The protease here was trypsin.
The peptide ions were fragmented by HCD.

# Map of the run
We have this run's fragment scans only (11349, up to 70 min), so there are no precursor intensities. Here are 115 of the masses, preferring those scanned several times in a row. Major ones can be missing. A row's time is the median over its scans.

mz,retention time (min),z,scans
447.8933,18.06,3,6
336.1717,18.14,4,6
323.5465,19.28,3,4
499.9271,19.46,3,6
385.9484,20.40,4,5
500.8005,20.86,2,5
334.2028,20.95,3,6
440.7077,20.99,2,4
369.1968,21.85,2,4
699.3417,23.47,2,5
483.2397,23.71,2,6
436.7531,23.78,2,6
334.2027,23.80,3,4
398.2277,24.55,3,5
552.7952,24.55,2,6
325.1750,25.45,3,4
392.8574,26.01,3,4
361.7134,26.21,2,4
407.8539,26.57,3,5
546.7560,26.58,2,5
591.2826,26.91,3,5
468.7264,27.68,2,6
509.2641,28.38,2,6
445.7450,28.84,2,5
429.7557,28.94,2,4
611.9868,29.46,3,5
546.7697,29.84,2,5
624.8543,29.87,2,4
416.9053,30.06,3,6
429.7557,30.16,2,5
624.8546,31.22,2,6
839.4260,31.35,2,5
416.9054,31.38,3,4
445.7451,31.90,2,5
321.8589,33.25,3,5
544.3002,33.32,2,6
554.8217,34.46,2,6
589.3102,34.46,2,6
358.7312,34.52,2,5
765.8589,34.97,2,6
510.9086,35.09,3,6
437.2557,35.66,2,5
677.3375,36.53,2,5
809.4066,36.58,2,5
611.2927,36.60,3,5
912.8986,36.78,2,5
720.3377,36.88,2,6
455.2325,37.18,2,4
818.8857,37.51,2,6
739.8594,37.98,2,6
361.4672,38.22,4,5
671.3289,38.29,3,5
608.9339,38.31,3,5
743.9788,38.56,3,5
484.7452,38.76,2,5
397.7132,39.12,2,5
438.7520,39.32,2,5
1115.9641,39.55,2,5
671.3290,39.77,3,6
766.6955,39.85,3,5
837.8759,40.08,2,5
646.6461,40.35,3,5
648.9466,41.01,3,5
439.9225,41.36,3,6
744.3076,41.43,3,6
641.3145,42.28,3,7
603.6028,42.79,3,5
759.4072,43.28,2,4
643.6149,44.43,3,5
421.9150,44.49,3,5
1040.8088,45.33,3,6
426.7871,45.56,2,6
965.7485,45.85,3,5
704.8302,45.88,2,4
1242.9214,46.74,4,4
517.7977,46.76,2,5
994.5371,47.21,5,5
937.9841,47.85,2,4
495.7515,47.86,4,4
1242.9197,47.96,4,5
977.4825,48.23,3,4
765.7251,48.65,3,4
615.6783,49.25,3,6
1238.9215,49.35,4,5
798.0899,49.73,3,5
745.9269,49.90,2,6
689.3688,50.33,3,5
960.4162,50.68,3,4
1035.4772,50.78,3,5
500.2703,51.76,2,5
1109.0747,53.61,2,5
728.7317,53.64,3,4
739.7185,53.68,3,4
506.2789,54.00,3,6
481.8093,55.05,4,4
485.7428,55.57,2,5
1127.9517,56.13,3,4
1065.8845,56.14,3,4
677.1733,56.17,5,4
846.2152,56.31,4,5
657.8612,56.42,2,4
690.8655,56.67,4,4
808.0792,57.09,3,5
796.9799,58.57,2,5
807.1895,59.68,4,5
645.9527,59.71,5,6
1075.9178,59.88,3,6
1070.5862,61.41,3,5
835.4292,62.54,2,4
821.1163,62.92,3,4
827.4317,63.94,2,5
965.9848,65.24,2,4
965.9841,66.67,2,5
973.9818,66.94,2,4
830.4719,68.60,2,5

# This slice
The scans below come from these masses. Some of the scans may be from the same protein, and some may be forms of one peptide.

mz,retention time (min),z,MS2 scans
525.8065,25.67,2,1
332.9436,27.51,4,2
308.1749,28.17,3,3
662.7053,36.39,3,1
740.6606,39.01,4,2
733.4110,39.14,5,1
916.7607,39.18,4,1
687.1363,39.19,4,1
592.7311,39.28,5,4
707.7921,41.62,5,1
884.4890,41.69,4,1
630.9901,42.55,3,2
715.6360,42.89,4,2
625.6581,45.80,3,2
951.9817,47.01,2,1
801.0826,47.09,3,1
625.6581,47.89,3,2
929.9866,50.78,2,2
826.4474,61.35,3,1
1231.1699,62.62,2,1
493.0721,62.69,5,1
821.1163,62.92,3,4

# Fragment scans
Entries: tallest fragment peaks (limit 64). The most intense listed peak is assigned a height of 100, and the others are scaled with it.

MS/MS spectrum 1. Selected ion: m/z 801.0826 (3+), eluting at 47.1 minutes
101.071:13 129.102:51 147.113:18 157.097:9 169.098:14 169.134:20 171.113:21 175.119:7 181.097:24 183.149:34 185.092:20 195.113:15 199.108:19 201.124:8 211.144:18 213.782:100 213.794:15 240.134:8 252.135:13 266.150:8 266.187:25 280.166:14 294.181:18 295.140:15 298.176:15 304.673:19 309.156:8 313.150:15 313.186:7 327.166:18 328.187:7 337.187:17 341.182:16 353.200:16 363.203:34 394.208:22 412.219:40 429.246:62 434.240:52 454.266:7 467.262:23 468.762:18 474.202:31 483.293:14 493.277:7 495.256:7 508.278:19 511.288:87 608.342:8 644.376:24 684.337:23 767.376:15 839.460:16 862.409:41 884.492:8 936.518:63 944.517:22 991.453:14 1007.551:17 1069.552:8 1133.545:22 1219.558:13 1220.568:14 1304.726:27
Fragment assignments: b5 at 511.288, b8-NH3^2+ at 434.240, y1-H2O at 129.102, y10 at 1133.545, y1 at 147.113, a5 at 483.293, b8 at 884.492, y10-CH4SO at 1069.552, b5-H2O at 493.277
Top candidate: GDPIKILM(+15.99)PSLSPTM(+15.99)EEGNIVK 0.60

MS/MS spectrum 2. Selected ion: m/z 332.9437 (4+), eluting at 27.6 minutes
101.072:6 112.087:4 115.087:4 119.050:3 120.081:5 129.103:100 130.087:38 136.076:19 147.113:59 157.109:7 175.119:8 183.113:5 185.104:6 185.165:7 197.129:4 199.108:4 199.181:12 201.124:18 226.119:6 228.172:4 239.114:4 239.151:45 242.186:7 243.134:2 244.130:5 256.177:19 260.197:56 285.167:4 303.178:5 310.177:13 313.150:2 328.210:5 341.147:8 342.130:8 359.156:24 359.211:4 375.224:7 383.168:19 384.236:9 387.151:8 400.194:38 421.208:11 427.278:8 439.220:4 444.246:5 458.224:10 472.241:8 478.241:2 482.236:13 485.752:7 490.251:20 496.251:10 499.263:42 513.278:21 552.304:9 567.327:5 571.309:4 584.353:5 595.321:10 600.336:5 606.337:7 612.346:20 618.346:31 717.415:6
Fragment assignments: y1-H2O at 129.103, y1 at 147.113, y2 at 260.197, b2-NH3 at 239.151, b4 at 499.263, int(RQD) at 400.194, y1-NH3 at 130.087, y5 at 618.346, int(KDD) at 359.156, int(RQDL) at 513.278, b5 at 612.346, y4 at 490.251, b2 at 256.177, b4-NH3 at 482.236, int(VKDD) at 458.224, b5-NH3 at 595.321, b3 at 384.236, y4-H2O at 472.241, y2-H2O at 242.186, y3 at 375.224, y10-H2O^2+ at 606.337, immonium Q at 101.072, y6 at 717.415, y5-H2O at 600.336, a5 at 584.353, int(KD) at 244.130, int(RQ) at 285.167, immonium R-NH3 at 112.087, y6^2+ at 359.211, int(VK) at 228.172
Top candidate: VRQDLVKDDIK 0.99

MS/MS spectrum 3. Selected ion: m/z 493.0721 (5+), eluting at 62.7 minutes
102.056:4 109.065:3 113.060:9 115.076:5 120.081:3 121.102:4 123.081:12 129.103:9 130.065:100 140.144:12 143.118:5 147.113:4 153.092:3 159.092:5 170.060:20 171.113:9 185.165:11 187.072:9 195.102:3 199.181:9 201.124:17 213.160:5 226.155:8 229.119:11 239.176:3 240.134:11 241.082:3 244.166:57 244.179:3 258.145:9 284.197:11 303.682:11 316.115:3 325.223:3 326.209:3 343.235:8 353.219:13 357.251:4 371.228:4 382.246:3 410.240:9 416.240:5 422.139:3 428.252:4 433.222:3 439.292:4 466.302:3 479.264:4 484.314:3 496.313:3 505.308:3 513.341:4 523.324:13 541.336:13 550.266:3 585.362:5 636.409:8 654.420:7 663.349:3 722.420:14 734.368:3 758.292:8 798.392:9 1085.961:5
Fragment assignments: y2 at 244.166, y6 at 722.420, b4-H2O at 353.219, b6 at 541.336, b6-H2O at 523.324, int(LIG) at 284.197, b3-H2O at 240.134, y1-H2O at 129.103, y13^2+ at 798.392, b3 at 258.145, b2 at 171.113, a4 at 343.235, b7-H2O at 636.409, y2-H2O at 226.155, b7 at 654.420, a2 at 143.118, immonium W at 159.092, y5 at 585.362, y3 at 357.251, b4 at 371.228, y1 at 147.113, a6 at 513.341, int(HVEI) at 479.264, immonium E at 102.056, b5 at 484.314, b5-H2O at 466.302, int(EEG) at 316.115
Top candidate: LGSLIGLIVEEGEDWKHVEIPK 0.99

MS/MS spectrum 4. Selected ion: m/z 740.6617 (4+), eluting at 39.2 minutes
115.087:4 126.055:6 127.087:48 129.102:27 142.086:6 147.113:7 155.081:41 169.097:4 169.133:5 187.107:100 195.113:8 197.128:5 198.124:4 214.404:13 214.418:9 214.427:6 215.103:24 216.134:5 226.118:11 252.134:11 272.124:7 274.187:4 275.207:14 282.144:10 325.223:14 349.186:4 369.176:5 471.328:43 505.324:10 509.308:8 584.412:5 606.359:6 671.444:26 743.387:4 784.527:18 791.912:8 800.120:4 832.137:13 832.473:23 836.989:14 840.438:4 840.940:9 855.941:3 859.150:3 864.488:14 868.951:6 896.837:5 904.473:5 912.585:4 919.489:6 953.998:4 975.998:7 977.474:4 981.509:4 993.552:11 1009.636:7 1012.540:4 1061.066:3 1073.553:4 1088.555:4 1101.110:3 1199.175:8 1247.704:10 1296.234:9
Fragment assignments: a2 at 187.107, int(GP-CO) at 127.087, y4 at 471.328, int(GP) at 155.081, y1-H2O at 129.102, y6 at 671.444, b2 at 215.103, y23^3+ M+1 at 832.473, y7 at 784.527, y2 at 275.207, int(PVK) at 325.223, y15^2+ at 836.989, y24^3+ at 864.488, y23^3+ at 832.137, int(GPP) at 252.134, y18^2+ at 993.552, int(PQ) at 226.118, y23^2+ at 1247.704, y9^2+ at 505.324, int(PSP) at 282.144, y24^2+ at 1296.234, y22^2+ at 1199.175, int(PPVSK) at 509.308, int(PP) at 195.113, y1 at 147.113, b19^2+ at 975.998, b3 at 272.124, y9 at 1009.636, int(PPPVSK) at 606.359, int(PV-CO) at 169.133, y5 at 584.412, int(PV) at 197.128, int(SK) at 216.134, b4 at 369.176, y25^3+ at 896.837, int(GPPP) at 349.186, b21^2+ at 1088.555, y8 at 912.585, int(PQ-CO) at 198.124, y20^2+ at 1101.110
Top candidate: DVGPPPPVSKPSEPRPSPEPQISIPVKK 0.99

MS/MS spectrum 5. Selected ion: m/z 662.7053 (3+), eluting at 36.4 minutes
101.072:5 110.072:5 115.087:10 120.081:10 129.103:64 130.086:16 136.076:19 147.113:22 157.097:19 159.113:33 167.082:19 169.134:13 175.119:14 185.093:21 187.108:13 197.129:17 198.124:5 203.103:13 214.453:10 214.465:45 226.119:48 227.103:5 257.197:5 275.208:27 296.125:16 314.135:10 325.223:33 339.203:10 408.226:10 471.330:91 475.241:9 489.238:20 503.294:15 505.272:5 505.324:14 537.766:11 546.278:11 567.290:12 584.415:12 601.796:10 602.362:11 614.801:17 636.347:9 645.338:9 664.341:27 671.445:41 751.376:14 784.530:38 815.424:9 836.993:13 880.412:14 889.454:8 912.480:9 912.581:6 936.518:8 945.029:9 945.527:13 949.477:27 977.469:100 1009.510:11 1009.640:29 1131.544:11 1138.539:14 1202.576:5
Compared with scan 4, this peptide measures about 973.52 Da lighter. Recurring here: that scan's y4, y5, y6, y7, y8, y9, y9^2+ and y15^2+. Shifted by that mass, divided by the ion's charge: scan 4's b19^2+ to 489.238 (b9^2+ here), b21^2+ to 601.796 (b11^2+ here).
Fragment assignments: b9 at 977.469, y4 at 471.330, y1-H2O at 129.103, int(PQ) at 226.119, y6 at 671.445, y7 at 784.530, int(PVK) at 325.223, y9 at 1009.640, y2 at 275.208, a9 at 949.477, b6 at 664.341, y1 at 147.113, b2 at 185.093, b9^2+ at 489.238, a2 at 157.097, b2-H2O at 167.082, int(PV) at 197.129, b3-H2O at 296.125, y1-NH3 at 130.086, b7 at 751.376, y9^2+ at 505.324, int(PV-CO) at 169.134, y15^2+ at 836.993, y17^2+ M+1 at 945.527, y5 at 584.415, b5 at 567.290, b10^2+ at 537.766, b3 at 314.135, int(PQI) at 339.203, b11^2+ at 601.796, a6 at 636.347, y17^2+ at 945.029, y17-NH3^2+ at 936.518, y8 at 912.581, y2-H2O at 257.197, immonium Q at 101.072, int(PQ-CO) at 198.124, int(EP) at 227.103, b11 at 1202.576
Top candidate: PSEPRPSPEPQISIPVKK 0.99

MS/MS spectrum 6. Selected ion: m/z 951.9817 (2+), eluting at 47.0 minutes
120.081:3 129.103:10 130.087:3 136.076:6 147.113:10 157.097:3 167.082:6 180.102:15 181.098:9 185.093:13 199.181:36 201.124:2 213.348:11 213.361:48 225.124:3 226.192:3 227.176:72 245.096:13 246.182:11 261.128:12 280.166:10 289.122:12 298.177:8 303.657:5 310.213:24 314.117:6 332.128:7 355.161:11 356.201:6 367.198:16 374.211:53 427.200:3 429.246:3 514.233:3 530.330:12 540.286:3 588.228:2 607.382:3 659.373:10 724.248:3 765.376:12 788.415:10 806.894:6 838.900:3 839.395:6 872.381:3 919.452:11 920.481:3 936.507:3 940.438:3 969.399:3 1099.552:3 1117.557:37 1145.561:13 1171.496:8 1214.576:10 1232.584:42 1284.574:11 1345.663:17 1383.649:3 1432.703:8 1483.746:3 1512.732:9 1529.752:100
Fragment assignments: y14 at 1529.752, b2 at 227.176, b3 at 374.211, y11 at 1232.584, y10 at 1117.557, a2 at 199.181, b3-CH4SO at 310.213, y12 at 1345.663, int(M(+15.99)P) at 245.096, int(PS) at 185.093, y5 at 530.330, int(LM(+15.99)) at 261.128, y14^2+ at 765.376, y2 at 246.182, y8 at 919.452, y1-H2O at 129.103, y11-H2O at 1214.576, y1 at 147.113, int(PSL-H2O) at 280.166, y7 at 788.415, y6 at 659.373, y14-NH3 at 1512.732, y13 at 1432.703, int(PSL) at 298.177, int(M(+15.99)PS) at 332.128, int(M(+15.99)PS-H2O) at 314.117, y15-CH4SO^2+ at 806.894, b3-H2O at 356.201, int(PS-H2O) at 167.082, b6-CH4SO at 607.382, y1-NH3 at 130.087, int(PS-CO) at 157.097, y15^2+ at 838.900, b5-H2O at 540.286, y10-H2O at 1099.552, int(SL) at 201.124
Top candidate: ILM(+15.99)PSLS(+27.99)PTMEEGNIVK 0.90

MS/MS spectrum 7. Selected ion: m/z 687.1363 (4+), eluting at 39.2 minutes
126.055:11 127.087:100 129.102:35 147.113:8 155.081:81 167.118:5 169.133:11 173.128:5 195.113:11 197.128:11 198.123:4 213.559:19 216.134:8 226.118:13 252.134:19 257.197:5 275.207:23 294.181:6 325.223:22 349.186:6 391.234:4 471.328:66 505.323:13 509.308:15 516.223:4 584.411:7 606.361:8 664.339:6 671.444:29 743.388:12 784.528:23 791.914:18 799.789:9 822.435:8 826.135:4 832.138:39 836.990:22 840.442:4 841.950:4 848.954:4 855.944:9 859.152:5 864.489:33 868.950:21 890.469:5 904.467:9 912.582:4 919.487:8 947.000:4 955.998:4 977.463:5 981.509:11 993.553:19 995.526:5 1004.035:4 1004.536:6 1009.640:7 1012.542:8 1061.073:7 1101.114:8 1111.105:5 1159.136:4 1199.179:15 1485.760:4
Compared with scan 4, this peptide measures about 214.10 Da lighter. Shared peaks include scan 4's y9, y9^2+, y15^2+, y18^2+, y20^2+, y22^2+, y23^3+ and y24^3+. Moved by the same mass, divided by the ion's charge: that scan's b19^2+ to 868.950 (b17^2+ here), b21^2+ to 981.509 (b19^2+ here).
Fragment assignments: a2 at 127.087, b2 at 155.081, y4 at 471.328, y23^3+ at 832.138, y1-H2O at 129.102, y24^3+ at 864.489, y6 at 671.444, y2 at 275.207, y7 at 784.528, int(PVK) at 325.223, y15^2+ at 836.990, b17^2+ at 868.950, b3 at 252.134, y18^2+ at 993.553, y22^2+ at 1199.179, int(PPVSK) at 509.308, y9^2+ at 505.323, int(PQ) at 226.118, int(PV-CO) at 169.133, b19^2+ at 981.509, int(PV) at 197.128, int(PP) at 195.113, y22^3+ at 799.789, int(PPPVSK) at 606.361, y1 at 147.113, int(SK) at 216.134, y20^2+ at 1101.114, y5 at 584.411, y9 at 1009.640, b4 at 349.186, int(PPV) at 294.181, int(PSEPRP) at 664.339, y2-H2O at 257.197, int(PP-CO) at 167.118, int(PQ-CO) at 198.123, int(PPPV) at 391.234, y8 at 912.582
Top candidate: GPPPPVSKPSEPRPSPEPQISIPVKK 0.99

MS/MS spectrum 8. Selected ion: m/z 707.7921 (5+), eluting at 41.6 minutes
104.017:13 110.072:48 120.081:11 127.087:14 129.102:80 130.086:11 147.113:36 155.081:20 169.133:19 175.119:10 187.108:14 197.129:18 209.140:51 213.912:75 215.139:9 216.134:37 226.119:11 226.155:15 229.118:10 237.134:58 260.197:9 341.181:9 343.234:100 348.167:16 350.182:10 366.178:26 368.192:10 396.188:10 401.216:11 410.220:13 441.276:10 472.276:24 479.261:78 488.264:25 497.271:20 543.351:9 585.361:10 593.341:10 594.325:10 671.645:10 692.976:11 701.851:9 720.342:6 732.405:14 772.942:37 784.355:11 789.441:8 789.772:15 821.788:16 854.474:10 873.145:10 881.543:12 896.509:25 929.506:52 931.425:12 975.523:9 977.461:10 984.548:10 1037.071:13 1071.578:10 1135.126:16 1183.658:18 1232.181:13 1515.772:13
Fragment assignments: y3 at 343.234, y1-H2O at 129.102, b4 at 479.261, b2 at 237.134, y17^2+ at 929.506, a2 at 209.140, immonium H at 110.072, int(SK) at 216.134, y14^2+ at 772.942, y1 at 147.113, b3 at 366.178, b9^2+ at 488.264, int(GP) at 155.081, int(PKDVG) at 497.271, int(PV-CO) at 169.133, y22^2+ at 1183.658, int(PV) at 197.129, b3-H2O at 348.167, y21^2+ at 1135.126, y23^3+ at 821.788, int(PK) at 226.155, y22^3+ M+1 at 789.772, int(VS) at 187.108, int(GP-CO) at 127.087, b7^2+ at 410.220, y19^2+ at 1037.071, y23^2+ at 1232.181, y8 at 881.543, int(PQ) at 226.119, b7-H2O^2+ at 401.216, y1-NH3 at 130.086, y18-H2O^2+ at 984.548, y8^2+ at 441.276, int(PKDVGP) at 594.325, y25^3+ at 873.145, int(VE) at 229.118, y5 at 543.351, int(PKD) at 341.181, b9 at 975.523, y22^3+ at 789.441
Top candidate: HVEIPKDVGPPPPVSKPSEPRPSPEPQISIPVK 0.99

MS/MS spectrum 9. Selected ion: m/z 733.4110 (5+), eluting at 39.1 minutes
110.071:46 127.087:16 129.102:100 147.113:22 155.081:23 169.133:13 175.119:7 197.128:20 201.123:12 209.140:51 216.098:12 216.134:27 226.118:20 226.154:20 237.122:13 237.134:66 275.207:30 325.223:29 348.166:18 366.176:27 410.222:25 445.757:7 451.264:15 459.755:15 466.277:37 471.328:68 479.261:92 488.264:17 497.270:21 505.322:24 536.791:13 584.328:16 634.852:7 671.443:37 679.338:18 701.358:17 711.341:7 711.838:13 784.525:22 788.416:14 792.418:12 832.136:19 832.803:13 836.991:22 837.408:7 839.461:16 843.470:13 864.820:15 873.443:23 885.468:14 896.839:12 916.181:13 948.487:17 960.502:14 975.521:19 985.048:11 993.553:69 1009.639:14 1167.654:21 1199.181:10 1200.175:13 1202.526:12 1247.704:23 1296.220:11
Relative to scan 8, the neutral mass is about 128.09 Da heavier. Recurring here: scan 8's b2, b3, b4, b7^2+, b9, b9^2+ and y1. Moved by the same mass, divided by the ion's charge: that scan's y3 to 471.328 (y4 here), y5 to 671.443 (y6 here), y8 to 1009.639 (y9 here), y8^2+ to 505.322 (y9^2+ here), y14^2+ to 836.991 (y15^2+ here).
Fragment assignments: y1-H2O at 129.102, b4 at 479.261, y18^2+ at 993.553, y4 at 471.328, b2 at 237.134, a2 at 209.140, immonium H at 110.071, y6 at 671.443, y2 at 275.207, int(PVK) at 325.223, int(SK) at 216.134, b3 at 366.176, b7^2+ at 410.222, y9^2+ at 505.322, y23^2+ at 1247.704, int(GP) at 155.081, y15^2+ at 836.991, y7 at 784.525, y1 at 147.113, int(PKDVG) at 497.270, int(PQ) at 226.118, int(PV) at 197.128, int(PK) at 226.154, y23^3+ at 832.136, b9 at 975.521, b3-H2O at 348.166, b9^2+ at 488.264, int(GP-CO) at 127.087, b16^2+ at 839.461, b8^2+ at 459.755, a4 at 451.264, b25^3+ at 885.468, y9 at 1009.639, b27^3+ at 960.502, int(PV-CO) at 169.133, b10^2+ at 536.791, int(IS) at 201.123, y25^3+ at 896.839, y18-NH3^2+ at 985.048, y24^2+ at 1296.220, y22^2+ at 1199.181
Top candidate: HVEIPKDVGPPPPVSKPSEPRPSPEPQISIPVKK 0.99

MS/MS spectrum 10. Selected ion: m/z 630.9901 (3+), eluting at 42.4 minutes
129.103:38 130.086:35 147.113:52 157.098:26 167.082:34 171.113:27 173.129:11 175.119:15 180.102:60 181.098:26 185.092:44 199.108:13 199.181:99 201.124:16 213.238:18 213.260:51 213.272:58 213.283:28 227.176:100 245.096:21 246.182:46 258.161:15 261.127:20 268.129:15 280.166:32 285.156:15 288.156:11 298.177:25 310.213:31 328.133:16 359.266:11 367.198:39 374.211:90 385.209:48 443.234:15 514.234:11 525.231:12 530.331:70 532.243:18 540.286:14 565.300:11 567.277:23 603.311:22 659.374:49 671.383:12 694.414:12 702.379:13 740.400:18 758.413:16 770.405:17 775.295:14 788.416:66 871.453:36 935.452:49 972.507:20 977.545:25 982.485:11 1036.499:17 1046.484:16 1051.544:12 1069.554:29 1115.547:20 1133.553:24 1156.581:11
Relative to scan 6, this peptide measures about 12.00 Da lighter. Shared peaks include that scan's b2, b3, y1, y2, y5, y6 and y7.
Fragment assignments: b2 at 227.176, a2 at 199.181, b3 at 374.211, y5 at 530.331, y7 at 788.416, y1 at 147.113, y8 at 935.452, y6 at 659.374, int(PSLS) at 385.209, y2 at 246.182, int(PS) at 185.092, y1-H2O at 129.103, y8-CH4SO at 871.453, y1-NH3 at 130.086, int(PS-H2O) at 167.082, int(PSL-H2O) at 280.166, b3-CH4SO at 310.213, y10-CH4SO at 1069.554, int(PT-CO) at 171.113, int(PT-H2O) at 181.098, int(PS-CO) at 157.098, int(PSL) at 298.177, y10 at 1133.553, y10^2+ at 567.277, int(M(+15.99)P) at 245.096, y9-CH4SO at 972.507, int(LM(+15.99)) at 261.127, y10-H2O at 1115.547, b7-H2O at 740.400, y9 at 1036.499, y7-H2O at 770.405, int(SL) at 201.124, b7 at 758.413, int(GNI) at 285.156, b5-H2O at 540.286, int(PT) at 199.108, b6 at 671.383, b7-CH4SO at 694.414, y11-CH4SO at 1156.581, int(SLS) at 288.156, int(SL-CO) at 173.129, y3 at 359.266
Top candidate: ILM(+15.99)PSLSPTM(+15.99)EEGNIVK 0.99

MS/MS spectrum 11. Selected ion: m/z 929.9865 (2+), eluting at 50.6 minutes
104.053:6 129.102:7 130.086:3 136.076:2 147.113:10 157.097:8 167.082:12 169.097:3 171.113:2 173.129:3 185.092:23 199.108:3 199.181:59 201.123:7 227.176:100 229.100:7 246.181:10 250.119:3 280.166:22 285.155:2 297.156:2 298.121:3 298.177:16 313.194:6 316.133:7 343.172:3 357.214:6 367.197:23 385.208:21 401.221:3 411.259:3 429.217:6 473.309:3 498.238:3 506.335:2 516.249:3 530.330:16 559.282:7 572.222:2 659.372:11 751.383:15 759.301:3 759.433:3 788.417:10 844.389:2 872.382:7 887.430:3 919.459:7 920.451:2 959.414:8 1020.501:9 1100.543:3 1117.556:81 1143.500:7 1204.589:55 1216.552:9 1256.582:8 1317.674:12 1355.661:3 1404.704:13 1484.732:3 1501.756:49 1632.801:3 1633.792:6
Relative to scan 10, this peptide measures about 31.99 Da lighter. The peaks in common include scan 10's b2, y1, y2, y5, y6 and y7.
Fragment assignments: b2 at 227.176, y10 at 1117.556, a2 at 199.181, y11 at 1204.589, y14 at 1501.756, int(PS) at 185.092, int(PSL-H2O) at 280.166, int(PSLS) at 385.208, int(PSL) at 298.177, y5 at 530.330, y14^2+ at 751.383, y13 at 1404.704, y12 at 1317.674, int(PS-H2O) at 167.082, y6 at 659.372, y1 at 147.113, y7 at 788.417, y2 at 246.181, y9 at 1020.501, int(PS-CO) at 157.097, int(MPS) at 316.133, y1-H2O at 129.102, y8 at 919.459, int(MP) at 229.100, y10^2+ at 559.282, int(SL) at 201.123, immonium M at 104.053, int(LMPS) at 429.217, int(MPS-H2O) at 298.121, int(PT) at 199.108, y4 at 473.309, y1-NH3 at 130.086, int(SL-CO) at 173.129, y14-NH3 at 1484.732, y15 at 1632.801, int(PT-CO) at 171.113, int(GNI) at 285.155
Top candidate: ILMPSLSPTMEEGNIVK 0.99

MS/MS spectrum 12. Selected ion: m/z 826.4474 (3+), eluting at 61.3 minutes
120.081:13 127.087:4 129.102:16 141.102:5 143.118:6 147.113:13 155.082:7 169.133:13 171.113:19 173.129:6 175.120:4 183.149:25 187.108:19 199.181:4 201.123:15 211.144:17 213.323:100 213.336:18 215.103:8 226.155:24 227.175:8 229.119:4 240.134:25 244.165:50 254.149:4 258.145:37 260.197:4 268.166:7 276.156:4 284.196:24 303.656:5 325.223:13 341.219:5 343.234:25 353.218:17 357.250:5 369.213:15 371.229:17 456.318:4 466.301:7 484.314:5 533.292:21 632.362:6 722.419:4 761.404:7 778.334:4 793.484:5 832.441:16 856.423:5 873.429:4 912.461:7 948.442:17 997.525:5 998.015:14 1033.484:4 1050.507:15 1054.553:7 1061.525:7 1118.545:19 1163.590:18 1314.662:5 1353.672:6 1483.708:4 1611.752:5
Compared with scan 3, this peptide measures about 16.00 Da heavier. Shared peaks include scan 3's b2, b3, b4, b5, y1, y2, y3 and y6.
Fragment assignments: y2 at 244.165, b3 at 258.145, b3-H2O at 240.134, a4 at 343.234, y2-H2O at 226.155, int(LIG) at 284.196, b2 at 171.113, b4 at 371.229, b4-H2O at 353.218, y1-H2O at 129.102, y1 at 147.113, b5-H2O at 466.301, y15^2+ at 912.461, y11 at 1353.672, a2 at 143.118, b5 at 484.314, y13 at 1611.752, y3 at 357.250, y6 at 722.419, a5 at 456.318
Top candidate: LGSLIGLIVEEGEDW(+15.99)KHVEIPK 0.70

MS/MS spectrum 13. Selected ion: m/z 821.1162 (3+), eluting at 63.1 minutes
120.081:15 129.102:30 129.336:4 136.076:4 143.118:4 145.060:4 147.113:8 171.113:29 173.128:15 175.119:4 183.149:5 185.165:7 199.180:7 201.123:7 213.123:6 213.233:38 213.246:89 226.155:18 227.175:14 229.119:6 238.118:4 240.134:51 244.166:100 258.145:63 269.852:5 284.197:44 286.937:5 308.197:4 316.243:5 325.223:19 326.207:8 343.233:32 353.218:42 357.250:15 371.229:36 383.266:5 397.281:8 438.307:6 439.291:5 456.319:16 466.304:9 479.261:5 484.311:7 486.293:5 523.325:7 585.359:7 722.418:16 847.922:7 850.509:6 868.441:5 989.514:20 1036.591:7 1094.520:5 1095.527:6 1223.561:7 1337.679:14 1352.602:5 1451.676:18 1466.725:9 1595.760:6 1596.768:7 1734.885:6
The same neutral mass as scan 3, in a different charge state and at about the same time. Shared peaks include that scan's b3, b4, b5, y1, y2, y3, y5 and y6.
Fragment assignments: y2 at 244.166, b3 at 258.145, b3-H2O at 240.134, int(LIG) at 284.197, b4-H2O at 353.218, b4 at 371.229, a4 at 343.233, y1-H2O at 129.102, b2 at 171.113, y17^2+ at 989.514, y2-H2O at 226.155, a5 at 456.319, y6 at 722.418, y3 at 357.250, int(SL-CO) at 173.128, y11 at 1337.679, int(LI) at 227.175, b5-H2O at 466.304, y12 at 1466.725, y1 at 147.113, int(LIGL) at 397.281, y8 at 1036.591, y5 at 585.359, int(SL) at 201.123, b5 at 484.311, y13 M+1 at 1596.768, y14^2+ at 847.922, b6-H2O at 523.325, int(LI-CO) at 199.180, y13 at 1595.760, int(VE) at 229.119, y7 at 850.509, int(GLIV) at 383.266, int(HVEI) at 479.261, y4 at 486.293, int(GS) at 145.060, a2 at 143.118
Top candidate: LGSLIGLIVEEGEDWKHVEIPK 0.99

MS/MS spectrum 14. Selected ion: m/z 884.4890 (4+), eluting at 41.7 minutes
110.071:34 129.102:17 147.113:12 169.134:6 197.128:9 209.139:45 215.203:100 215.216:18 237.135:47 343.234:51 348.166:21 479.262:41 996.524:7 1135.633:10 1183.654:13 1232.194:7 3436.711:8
Same neutral mass as scan 8, at another charge and at about the same time. The peaks in common include scan 8's b2, b4, y1, y3, y22^2+ and y23^2+.
Fragment assignments: y3 at 343.234, b2 at 237.135, a2 at 209.139, b4 at 479.262, immonium H at 110.071, b3-H2O at 348.166, y1-H2O at 129.102, y22^2+ at 1183.654, y1 at 147.113, int(PV) at 197.128, y23^2+ at 1232.194, int(PV-CO) at 169.134
Top candidate: HVEIPKDVGPPPPVSKPSEPRPSPEPQISIPVK 0.60

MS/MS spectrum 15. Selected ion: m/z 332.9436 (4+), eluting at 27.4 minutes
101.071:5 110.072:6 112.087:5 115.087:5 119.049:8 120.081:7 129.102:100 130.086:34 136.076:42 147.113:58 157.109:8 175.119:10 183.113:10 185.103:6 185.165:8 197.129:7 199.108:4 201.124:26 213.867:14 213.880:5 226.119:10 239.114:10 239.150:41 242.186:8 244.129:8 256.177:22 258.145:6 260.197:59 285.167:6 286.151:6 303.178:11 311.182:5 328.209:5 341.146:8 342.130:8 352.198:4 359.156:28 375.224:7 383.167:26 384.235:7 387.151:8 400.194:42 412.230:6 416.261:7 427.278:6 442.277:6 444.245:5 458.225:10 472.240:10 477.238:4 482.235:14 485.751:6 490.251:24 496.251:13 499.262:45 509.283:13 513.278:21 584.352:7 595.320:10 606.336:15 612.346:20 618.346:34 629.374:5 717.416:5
Same precursor as scan 2 and at about the same time. Shared peaks include scan 2's b4, b5, y1, y2, y3, y4, y5 and y6.
Fragment assignments: y1-H2O at 129.102, y2 at 260.197, y1 at 147.113, b4 at 499.262, int(RQD) at 400.194, b2-NH3 at 239.150, y5 at 618.346, y1-NH3 at 130.086, int(KDD) at 359.156, y4 at 490.251, b2 at 256.177, int(RQDL) at 513.278, b5 at 612.346, y10-H2O^2+ at 606.336, b4-NH3 at 482.235, b5-NH3 at 595.320, int(VKDD) at 458.225, y4-H2O at 472.240, y2-H2O at 242.186, int(KD) at 244.129, a5 at 584.352, b3 at 384.235, b2-NH3^2+ at 120.081, y3 at 375.224, int(RQ) at 285.167, y6 at 717.416, immonium R-NH3 at 112.087, immonium Q at 101.071
Top candidate: VRQDLVKDDIK 0.99

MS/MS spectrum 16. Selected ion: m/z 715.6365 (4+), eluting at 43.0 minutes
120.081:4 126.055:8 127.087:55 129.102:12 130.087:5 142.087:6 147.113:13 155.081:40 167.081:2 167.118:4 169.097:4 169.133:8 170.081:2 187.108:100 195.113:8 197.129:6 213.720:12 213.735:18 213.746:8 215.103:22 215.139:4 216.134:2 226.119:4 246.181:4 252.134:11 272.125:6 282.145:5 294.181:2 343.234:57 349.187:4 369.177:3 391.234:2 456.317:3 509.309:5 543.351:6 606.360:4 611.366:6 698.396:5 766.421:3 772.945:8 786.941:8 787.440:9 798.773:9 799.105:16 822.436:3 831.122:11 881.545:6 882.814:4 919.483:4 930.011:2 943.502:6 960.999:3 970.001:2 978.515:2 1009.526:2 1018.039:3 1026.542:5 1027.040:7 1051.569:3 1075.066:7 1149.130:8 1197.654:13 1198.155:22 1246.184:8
Fragment assignments: a2 at 187.108, y3 at 343.234, int(GP-CO) at 127.087, int(GP) at 155.081, y22^2+ M+1 at 1198.155, b2 at 215.103, y22^3+ M+1 at 799.105, y22^2+ at 1197.654, y1 at 147.113, y1-H2O at 129.102, y23^3+ at 831.122, int(GPP) at 252.134, y22^3+ at 798.773, y14^2+ M+1 at 787.440, int(PP) at 195.113, y23^2+ at 1246.184, y21^2+ at 1149.130, y14^2+ at 786.941, int(PV-CO) at 169.133, b3 at 272.125, int(PV) at 197.129, y17^2+ at 943.502, y5 at 543.351, y8 at 881.545, int(PPVSK) at 509.309, y1-NH3 at 130.087, int(PQ) at 226.119, int(PP-CO) at 167.118, int(PPPVSK) at 606.360, y2 at 246.181, int(GPPP) at 349.187, y4 at 456.317, b4 at 369.177, y21^3+ at 766.421, int(SK) at 216.134, int(PPV) at 294.181, int(PPPV) at 391.234
Top candidate: DVGPPPPVSKPSEPRPS(+27.99)PEPQISIPVK 0.40 or DVGPPPPVSKPS(+27.99)EPRPSPEPQISIPVK 0.35

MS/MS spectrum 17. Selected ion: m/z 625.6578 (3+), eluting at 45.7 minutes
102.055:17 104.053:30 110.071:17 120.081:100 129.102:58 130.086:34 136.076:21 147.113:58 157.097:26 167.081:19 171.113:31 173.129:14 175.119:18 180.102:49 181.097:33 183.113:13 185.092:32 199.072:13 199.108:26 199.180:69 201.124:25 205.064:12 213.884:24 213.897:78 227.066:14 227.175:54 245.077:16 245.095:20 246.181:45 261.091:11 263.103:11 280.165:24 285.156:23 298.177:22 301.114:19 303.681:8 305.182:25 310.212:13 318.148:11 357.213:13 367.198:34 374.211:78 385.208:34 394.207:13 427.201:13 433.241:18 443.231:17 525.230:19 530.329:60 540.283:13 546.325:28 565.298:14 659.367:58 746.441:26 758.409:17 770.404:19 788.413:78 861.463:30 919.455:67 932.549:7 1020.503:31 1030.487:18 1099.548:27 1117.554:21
Relative to scan 10, the neutral mass is about 16.00 Da lighter. Shared peaks include that scan's b2, b3, b7, y1, y2, y5, y6 and y7. Moved by the same mass: scan 10's y8 to 919.455, y9 to 1020.503, y10 to 1117.554.
Fragment assignments: y7 at 788.413, b3 at 374.211, a2 at 199.180, y8 at 919.455, y5 at 530.329, y6 at 659.367, y1-H2O at 129.102, y1 at 147.113, b2 at 227.175, y2 at 246.181, y1-NH3 at 130.086, int(PSLS) at 385.208, int(PT-H2O) at 181.097, int(PS) at 185.092, int(PT-CO) at 171.113, y9 at 1020.503, immonium M at 104.053, y10-H2O at 1099.548, int(PT) at 199.108, int(PS-CO) at 157.097, int(SL) at 201.124, int(PSL-H2O) at 280.165, int(GNI) at 285.156, int(PSL) at 298.177, y10 at 1117.554, int(M(+15.99)P) at 245.095, int(EGN) at 301.114, y7-H2O at 770.404, int(PS-H2O) at 167.081, immonium E at 102.055, b7 at 758.409, int(SL-CO) at 173.129, b3-CH4SO at 310.212, b5-H2O at 540.283, int(SL-H2O) at 183.113, int(ME) at 261.091
Top candidate: ILM(+15.99)PSLSPTMEEGNIVK 0.99

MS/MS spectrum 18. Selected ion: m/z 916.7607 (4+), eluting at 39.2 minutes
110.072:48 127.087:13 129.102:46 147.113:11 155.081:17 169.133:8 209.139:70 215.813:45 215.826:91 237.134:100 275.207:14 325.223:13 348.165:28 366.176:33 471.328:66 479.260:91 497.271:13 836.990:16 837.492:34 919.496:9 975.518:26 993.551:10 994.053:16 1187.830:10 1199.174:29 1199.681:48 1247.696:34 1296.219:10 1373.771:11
Fragment assignments: b2 at 237.134, b4 at 479.260, a2 at 209.139, y4 at 471.328, immonium H at 110.072, y22^2+ M+1 at 1199.681, y1-H2O at 129.102, y23^2+ at 1247.696, y15^2+ M+1 at 837.492, b3 at 366.176, y22^2+ at 1199.174, b3-H2O at 348.165, b9 at 975.518, int(GP) at 155.081, y15^2+ at 836.990, y18^2+ M+1 at 994.053, y2 at 275.207, int(PKDVG) at 497.271, int(PVK) at 325.223, int(GP-CO) at 127.087, y1 at 147.113, y18^2+ at 993.551, y24^2+ at 1296.219
Top candidate: HVEIPKDVGPPPPVSKPSEPRPSPEPQISIPVKK as its M+1 isotope 0.90

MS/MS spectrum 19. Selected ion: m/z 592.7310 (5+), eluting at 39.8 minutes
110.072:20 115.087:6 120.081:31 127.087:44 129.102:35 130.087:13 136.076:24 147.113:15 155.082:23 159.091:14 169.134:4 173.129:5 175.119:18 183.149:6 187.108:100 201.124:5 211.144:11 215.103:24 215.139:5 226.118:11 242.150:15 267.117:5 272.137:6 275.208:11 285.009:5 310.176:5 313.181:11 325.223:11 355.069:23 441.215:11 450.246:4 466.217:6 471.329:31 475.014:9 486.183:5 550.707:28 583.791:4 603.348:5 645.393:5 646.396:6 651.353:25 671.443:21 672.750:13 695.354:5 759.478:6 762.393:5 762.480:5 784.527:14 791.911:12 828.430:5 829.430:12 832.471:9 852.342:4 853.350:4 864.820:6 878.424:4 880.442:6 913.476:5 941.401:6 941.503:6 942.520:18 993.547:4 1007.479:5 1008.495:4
The same neutral mass as scan 4, at another charge. Shared peaks include scan 4's b2, y1, y2, y4, y6, y7 and y18^2+.
Fragment assignments: a2 at 187.108, y1-H2O at 129.102, y4 at 471.329, b2 at 215.103, y6 at 671.443, y1 at 147.113, y7 at 784.527, y1-NH3 at 130.087, y2 at 275.208, int(PVK) at 325.223, b15-NH3^2+ at 762.393, b9-H2O at 828.430, y18^2+ at 993.547
Top candidate: DVGPPPPVSKPSEPRPSPEPQISIPVKK 0.90

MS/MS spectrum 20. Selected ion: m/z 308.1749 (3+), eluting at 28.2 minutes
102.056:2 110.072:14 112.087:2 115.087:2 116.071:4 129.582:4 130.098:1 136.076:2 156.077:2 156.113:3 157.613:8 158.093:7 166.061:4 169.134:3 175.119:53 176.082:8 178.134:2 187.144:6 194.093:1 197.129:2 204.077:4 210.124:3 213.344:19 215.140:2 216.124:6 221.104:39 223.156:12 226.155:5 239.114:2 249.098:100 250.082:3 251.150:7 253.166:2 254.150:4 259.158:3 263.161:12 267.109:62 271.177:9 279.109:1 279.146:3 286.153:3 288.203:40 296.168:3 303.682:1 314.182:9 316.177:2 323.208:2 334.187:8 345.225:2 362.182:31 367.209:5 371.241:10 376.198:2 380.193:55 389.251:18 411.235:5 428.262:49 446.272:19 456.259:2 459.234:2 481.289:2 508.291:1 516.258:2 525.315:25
Fragment assignments: b2-H2O at 249.098, b2 at 267.109, b3 at 380.193, y1 at 175.119, y4-H2O at 428.262, y2 at 288.203, b3-H2O at 362.182, y5-H2O at 525.315, y4 at 446.272, y3 at 389.251, immonium H at 110.072, y5-H2O^2+ at 263.161, int(HI-CO) at 223.156, y3-H2O at 371.241, y2-NH3 at 271.177, int(HI) at 251.150, y1-NH3 at 158.093, int(TL-CO) at 187.144, a2 at 239.114, immonium R-NH3 at 112.087, b5-H2O at 516.258, a1 at 102.056, b4-H2O at 459.234, int(TL) at 215.140, int(TL-H2O) at 197.129
Top candidate: EHIPGTLR 0.99

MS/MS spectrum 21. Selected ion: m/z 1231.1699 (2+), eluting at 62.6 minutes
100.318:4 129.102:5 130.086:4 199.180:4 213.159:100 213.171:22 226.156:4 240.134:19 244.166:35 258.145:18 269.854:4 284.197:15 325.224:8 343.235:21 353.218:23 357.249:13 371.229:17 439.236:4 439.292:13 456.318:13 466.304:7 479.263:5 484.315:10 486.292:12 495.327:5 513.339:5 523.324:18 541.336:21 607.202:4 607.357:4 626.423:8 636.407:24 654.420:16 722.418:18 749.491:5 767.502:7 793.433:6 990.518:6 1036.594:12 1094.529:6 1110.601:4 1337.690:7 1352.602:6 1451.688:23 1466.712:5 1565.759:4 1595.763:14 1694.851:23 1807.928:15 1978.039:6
Same neutral mass as scan 3, in a different charge state and at about the same time. Recurring here: scan 3's b3, b4, b5, b6, b7, y2, y3 and y6.
Fragment assignments: int(IV) at 213.159, y2 at 244.166, b7-H2O at 636.407, y14 at 1694.851, b4-H2O at 353.218, a4 at 343.235, b6 at 541.336, b3-H2O at 240.134, b3 at 258.145, b6-H2O at 523.324, y6 at 722.418, b4 at 371.229, b7 at 654.420, int(LIG) at 284.197, y15 at 1807.928, y13 at 1595.763, a5 at 456.318, y3 at 357.249, y8 at 1036.594, y4 at 486.292, b5 at 484.315, a7 at 626.423, b8 at 767.502, b5-H2O at 466.304, y11 at 1337.690, y17 at 1978.039, a6 at 513.339, b8-H2O at 749.491, int(HVEI) at 479.263, y1-H2O at 129.102, y12 at 1466.712, y2-H2O at 226.156, y1-NH3 at 130.086
Top candidate: LGSLIGLIVEEGEDWKHVEIPK 0.99

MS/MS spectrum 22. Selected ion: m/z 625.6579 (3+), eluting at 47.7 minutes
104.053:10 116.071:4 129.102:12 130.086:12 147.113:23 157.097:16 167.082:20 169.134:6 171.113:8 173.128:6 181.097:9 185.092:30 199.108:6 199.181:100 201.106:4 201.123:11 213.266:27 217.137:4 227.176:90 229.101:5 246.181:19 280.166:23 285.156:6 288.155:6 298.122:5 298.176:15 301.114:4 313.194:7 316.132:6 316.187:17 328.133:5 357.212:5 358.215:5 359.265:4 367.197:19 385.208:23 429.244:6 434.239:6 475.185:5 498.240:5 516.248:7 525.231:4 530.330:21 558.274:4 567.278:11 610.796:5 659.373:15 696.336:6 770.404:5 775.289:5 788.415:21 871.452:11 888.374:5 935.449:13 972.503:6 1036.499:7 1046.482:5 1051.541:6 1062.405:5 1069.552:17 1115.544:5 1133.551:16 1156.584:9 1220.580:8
Same precursor as scan 17, but 2 min later. A modification may sit on another residue here, which would move the fragments between the two sites. Shared peaks include scan 17's b2, y1, y2, y5, y6 and y7.
Fragment assignments: a2 at 199.181, b2 at 227.176, int(PS) at 185.092, int(PSLS) at 385.208, int(PSL-H2O) at 280.166, y1 at 147.113, y5 at 530.330, y7 at 788.415, int(PS-H2O) at 167.082, y2 at 246.181, b10-H2O at 1069.552, y10 at 1133.551, int(PS-CO) at 157.097, y6 at 659.373, int(PSL) at 298.176, y8 at 935.449, y1-H2O at 129.102, y1-NH3 at 130.086, y8-CH4SO at 871.452, y10^2+ at 567.278, int(SL) at 201.123, immonium M at 104.053, int(PT-H2O) at 181.097, y11-CH4SO at 1156.584, int(PT-CO) at 171.113, y11 at 1220.580, y9 at 1036.499, int(MPS) at 316.132, int(SLS) at 288.155, y9-CH4SO at 972.503, int(SL-CO) at 173.128, int(PT) at 199.108, int(GNI) at 285.156, int(MPS-H2O) at 298.122, int(MP) at 229.101, y7-H2O at 770.404, int(PTM(+15.99)E) at 475.185, y10-H2O at 1115.544, b3 at 358.215, y11^2+ at 610.796, y10-H2O^2+ at 558.274, int(MP-CO) at 201.106, y3 at 359.265, int(EGN) at 301.114
Top candidate: ILMPSLSPTM(+15.99)EEGNIVK 0.99

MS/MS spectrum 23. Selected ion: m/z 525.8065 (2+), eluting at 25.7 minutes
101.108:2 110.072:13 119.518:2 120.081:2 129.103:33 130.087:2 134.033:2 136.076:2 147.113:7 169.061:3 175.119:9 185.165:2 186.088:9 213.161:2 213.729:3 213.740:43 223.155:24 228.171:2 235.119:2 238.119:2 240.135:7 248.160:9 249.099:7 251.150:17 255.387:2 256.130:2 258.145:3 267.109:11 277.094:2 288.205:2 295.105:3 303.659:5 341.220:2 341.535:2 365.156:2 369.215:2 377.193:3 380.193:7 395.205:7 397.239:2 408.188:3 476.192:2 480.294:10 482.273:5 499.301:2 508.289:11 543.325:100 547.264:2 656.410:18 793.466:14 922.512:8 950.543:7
Compared with scan 20, the neutral mass is about 128.10 Da heavier. The peaks in common include that scan's y1 and y2. Shifted by that mass: scan 20's b2 to 395.205 (b3 here), b3 to 508.289 (b4 here).
Fragment assignments: y5 at 543.325, int(HI-CO) at 223.155, y6 at 656.410, int(HI) at 251.150, y7 at 793.466, immonium H at 110.072, int(EH) at 267.109, b4 at 508.289, a4 at 480.294, y1 at 175.119, y8 at 922.512, b2-H2O at 240.135, b3 at 395.205, int(EHI) at 380.193, int(EH-H2O) at 249.099, b3-H2O at 377.193, b2 at 258.145, int(PGT) at 256.130, y7^2+ at 397.239, int(IPGT) at 369.215, y2 at 288.205, a1 at 101.108, int(PGT-H2O) at 238.119
Top candidate: KEHIPGTLR 0.99

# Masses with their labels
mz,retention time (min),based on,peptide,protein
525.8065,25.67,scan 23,KEHIPGTLR,PDHX
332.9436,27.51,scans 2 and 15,VRQDLVKDDIK,PDHX
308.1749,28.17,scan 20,EHIPGTLR,PDHX
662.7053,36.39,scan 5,PSEPRPSPEPQISIPVKK,PDHX
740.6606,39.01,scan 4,DVGPPPPVSKPSEPRPSPEPQISIPVKK,PDHX
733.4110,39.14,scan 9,HVEIPKDVGPPPPVSKPSEPRPSPEPQISIPVKK,PDHX
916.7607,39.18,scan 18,HVEIPKDVGPPPPVSKPSEPRPSPEPQISIPVKK as its M+1 isotope,PDHX
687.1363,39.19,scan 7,GPPPPVSKPSEPRPSPEPQISIPVKK,PDHX
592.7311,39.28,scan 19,DVGPPPPVSKPSEPRPSPEPQISIPVKK,PDHX
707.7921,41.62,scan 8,HVEIPKDVGPPPPVSKPSEPRPSPEPQISIPVK,PDHX
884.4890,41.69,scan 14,HVEIPKDVGPPPPVSKPSEPRPSPEPQISIPVK (uncertain),"PDHX, if the peptide is right"
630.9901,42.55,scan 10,ILM(+15.99)PSLSPTM(+15.99)EEGNIVK,PDHX
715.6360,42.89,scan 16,DVGPPPPVSKPSEPRPS(+27.99)PEPQISIPVK (only a guess),"PDHX, if the peptide is right"
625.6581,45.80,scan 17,ILM(+15.99)PSLSPTMEEGNIVK,PDHX
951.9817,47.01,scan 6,ILM(+15.99)PSLS(+27.99)PTMEEGNIVK,PDHX
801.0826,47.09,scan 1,GDPIKILM(+15.99)PSLSPTM(+15.99)EEGNIVK (uncertain),"PDHX, if the peptide is right"
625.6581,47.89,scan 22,ILMPSLSPTM(+15.99)EEGNIVK,PDHX
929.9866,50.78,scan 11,ILMPSLSPTMEEGNIVK,PDHX
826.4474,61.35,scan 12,LGSLIGLIVEEGEDW(+15.99)KHVEIPK (uncertain),"PDHX, if the peptide is right"
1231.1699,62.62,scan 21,LGSLIGLIVEEGEDWKHVEIPK,PDHX
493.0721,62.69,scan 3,LGSLIGLIVEEGEDWKHVEIPK,PDHX
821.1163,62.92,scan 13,LGSLIGLIVEEGEDWKHVEIPK,PDHX

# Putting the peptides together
- Scans 2, 3, 4, 5, 6, 7, 8, 9, 10, 11, 13, 15, 17, 18, 19, 20, 21, 22 and 23: 10 peptides of Pyruvate dehydrogenase protein X component, mitochondrial (PDHX, O00330, Homo sapiens). These scans cover residues 59-75, 124-181 and 315-325 of its 501 residues. Scans 1, 12, 14 and 16 may belong here too.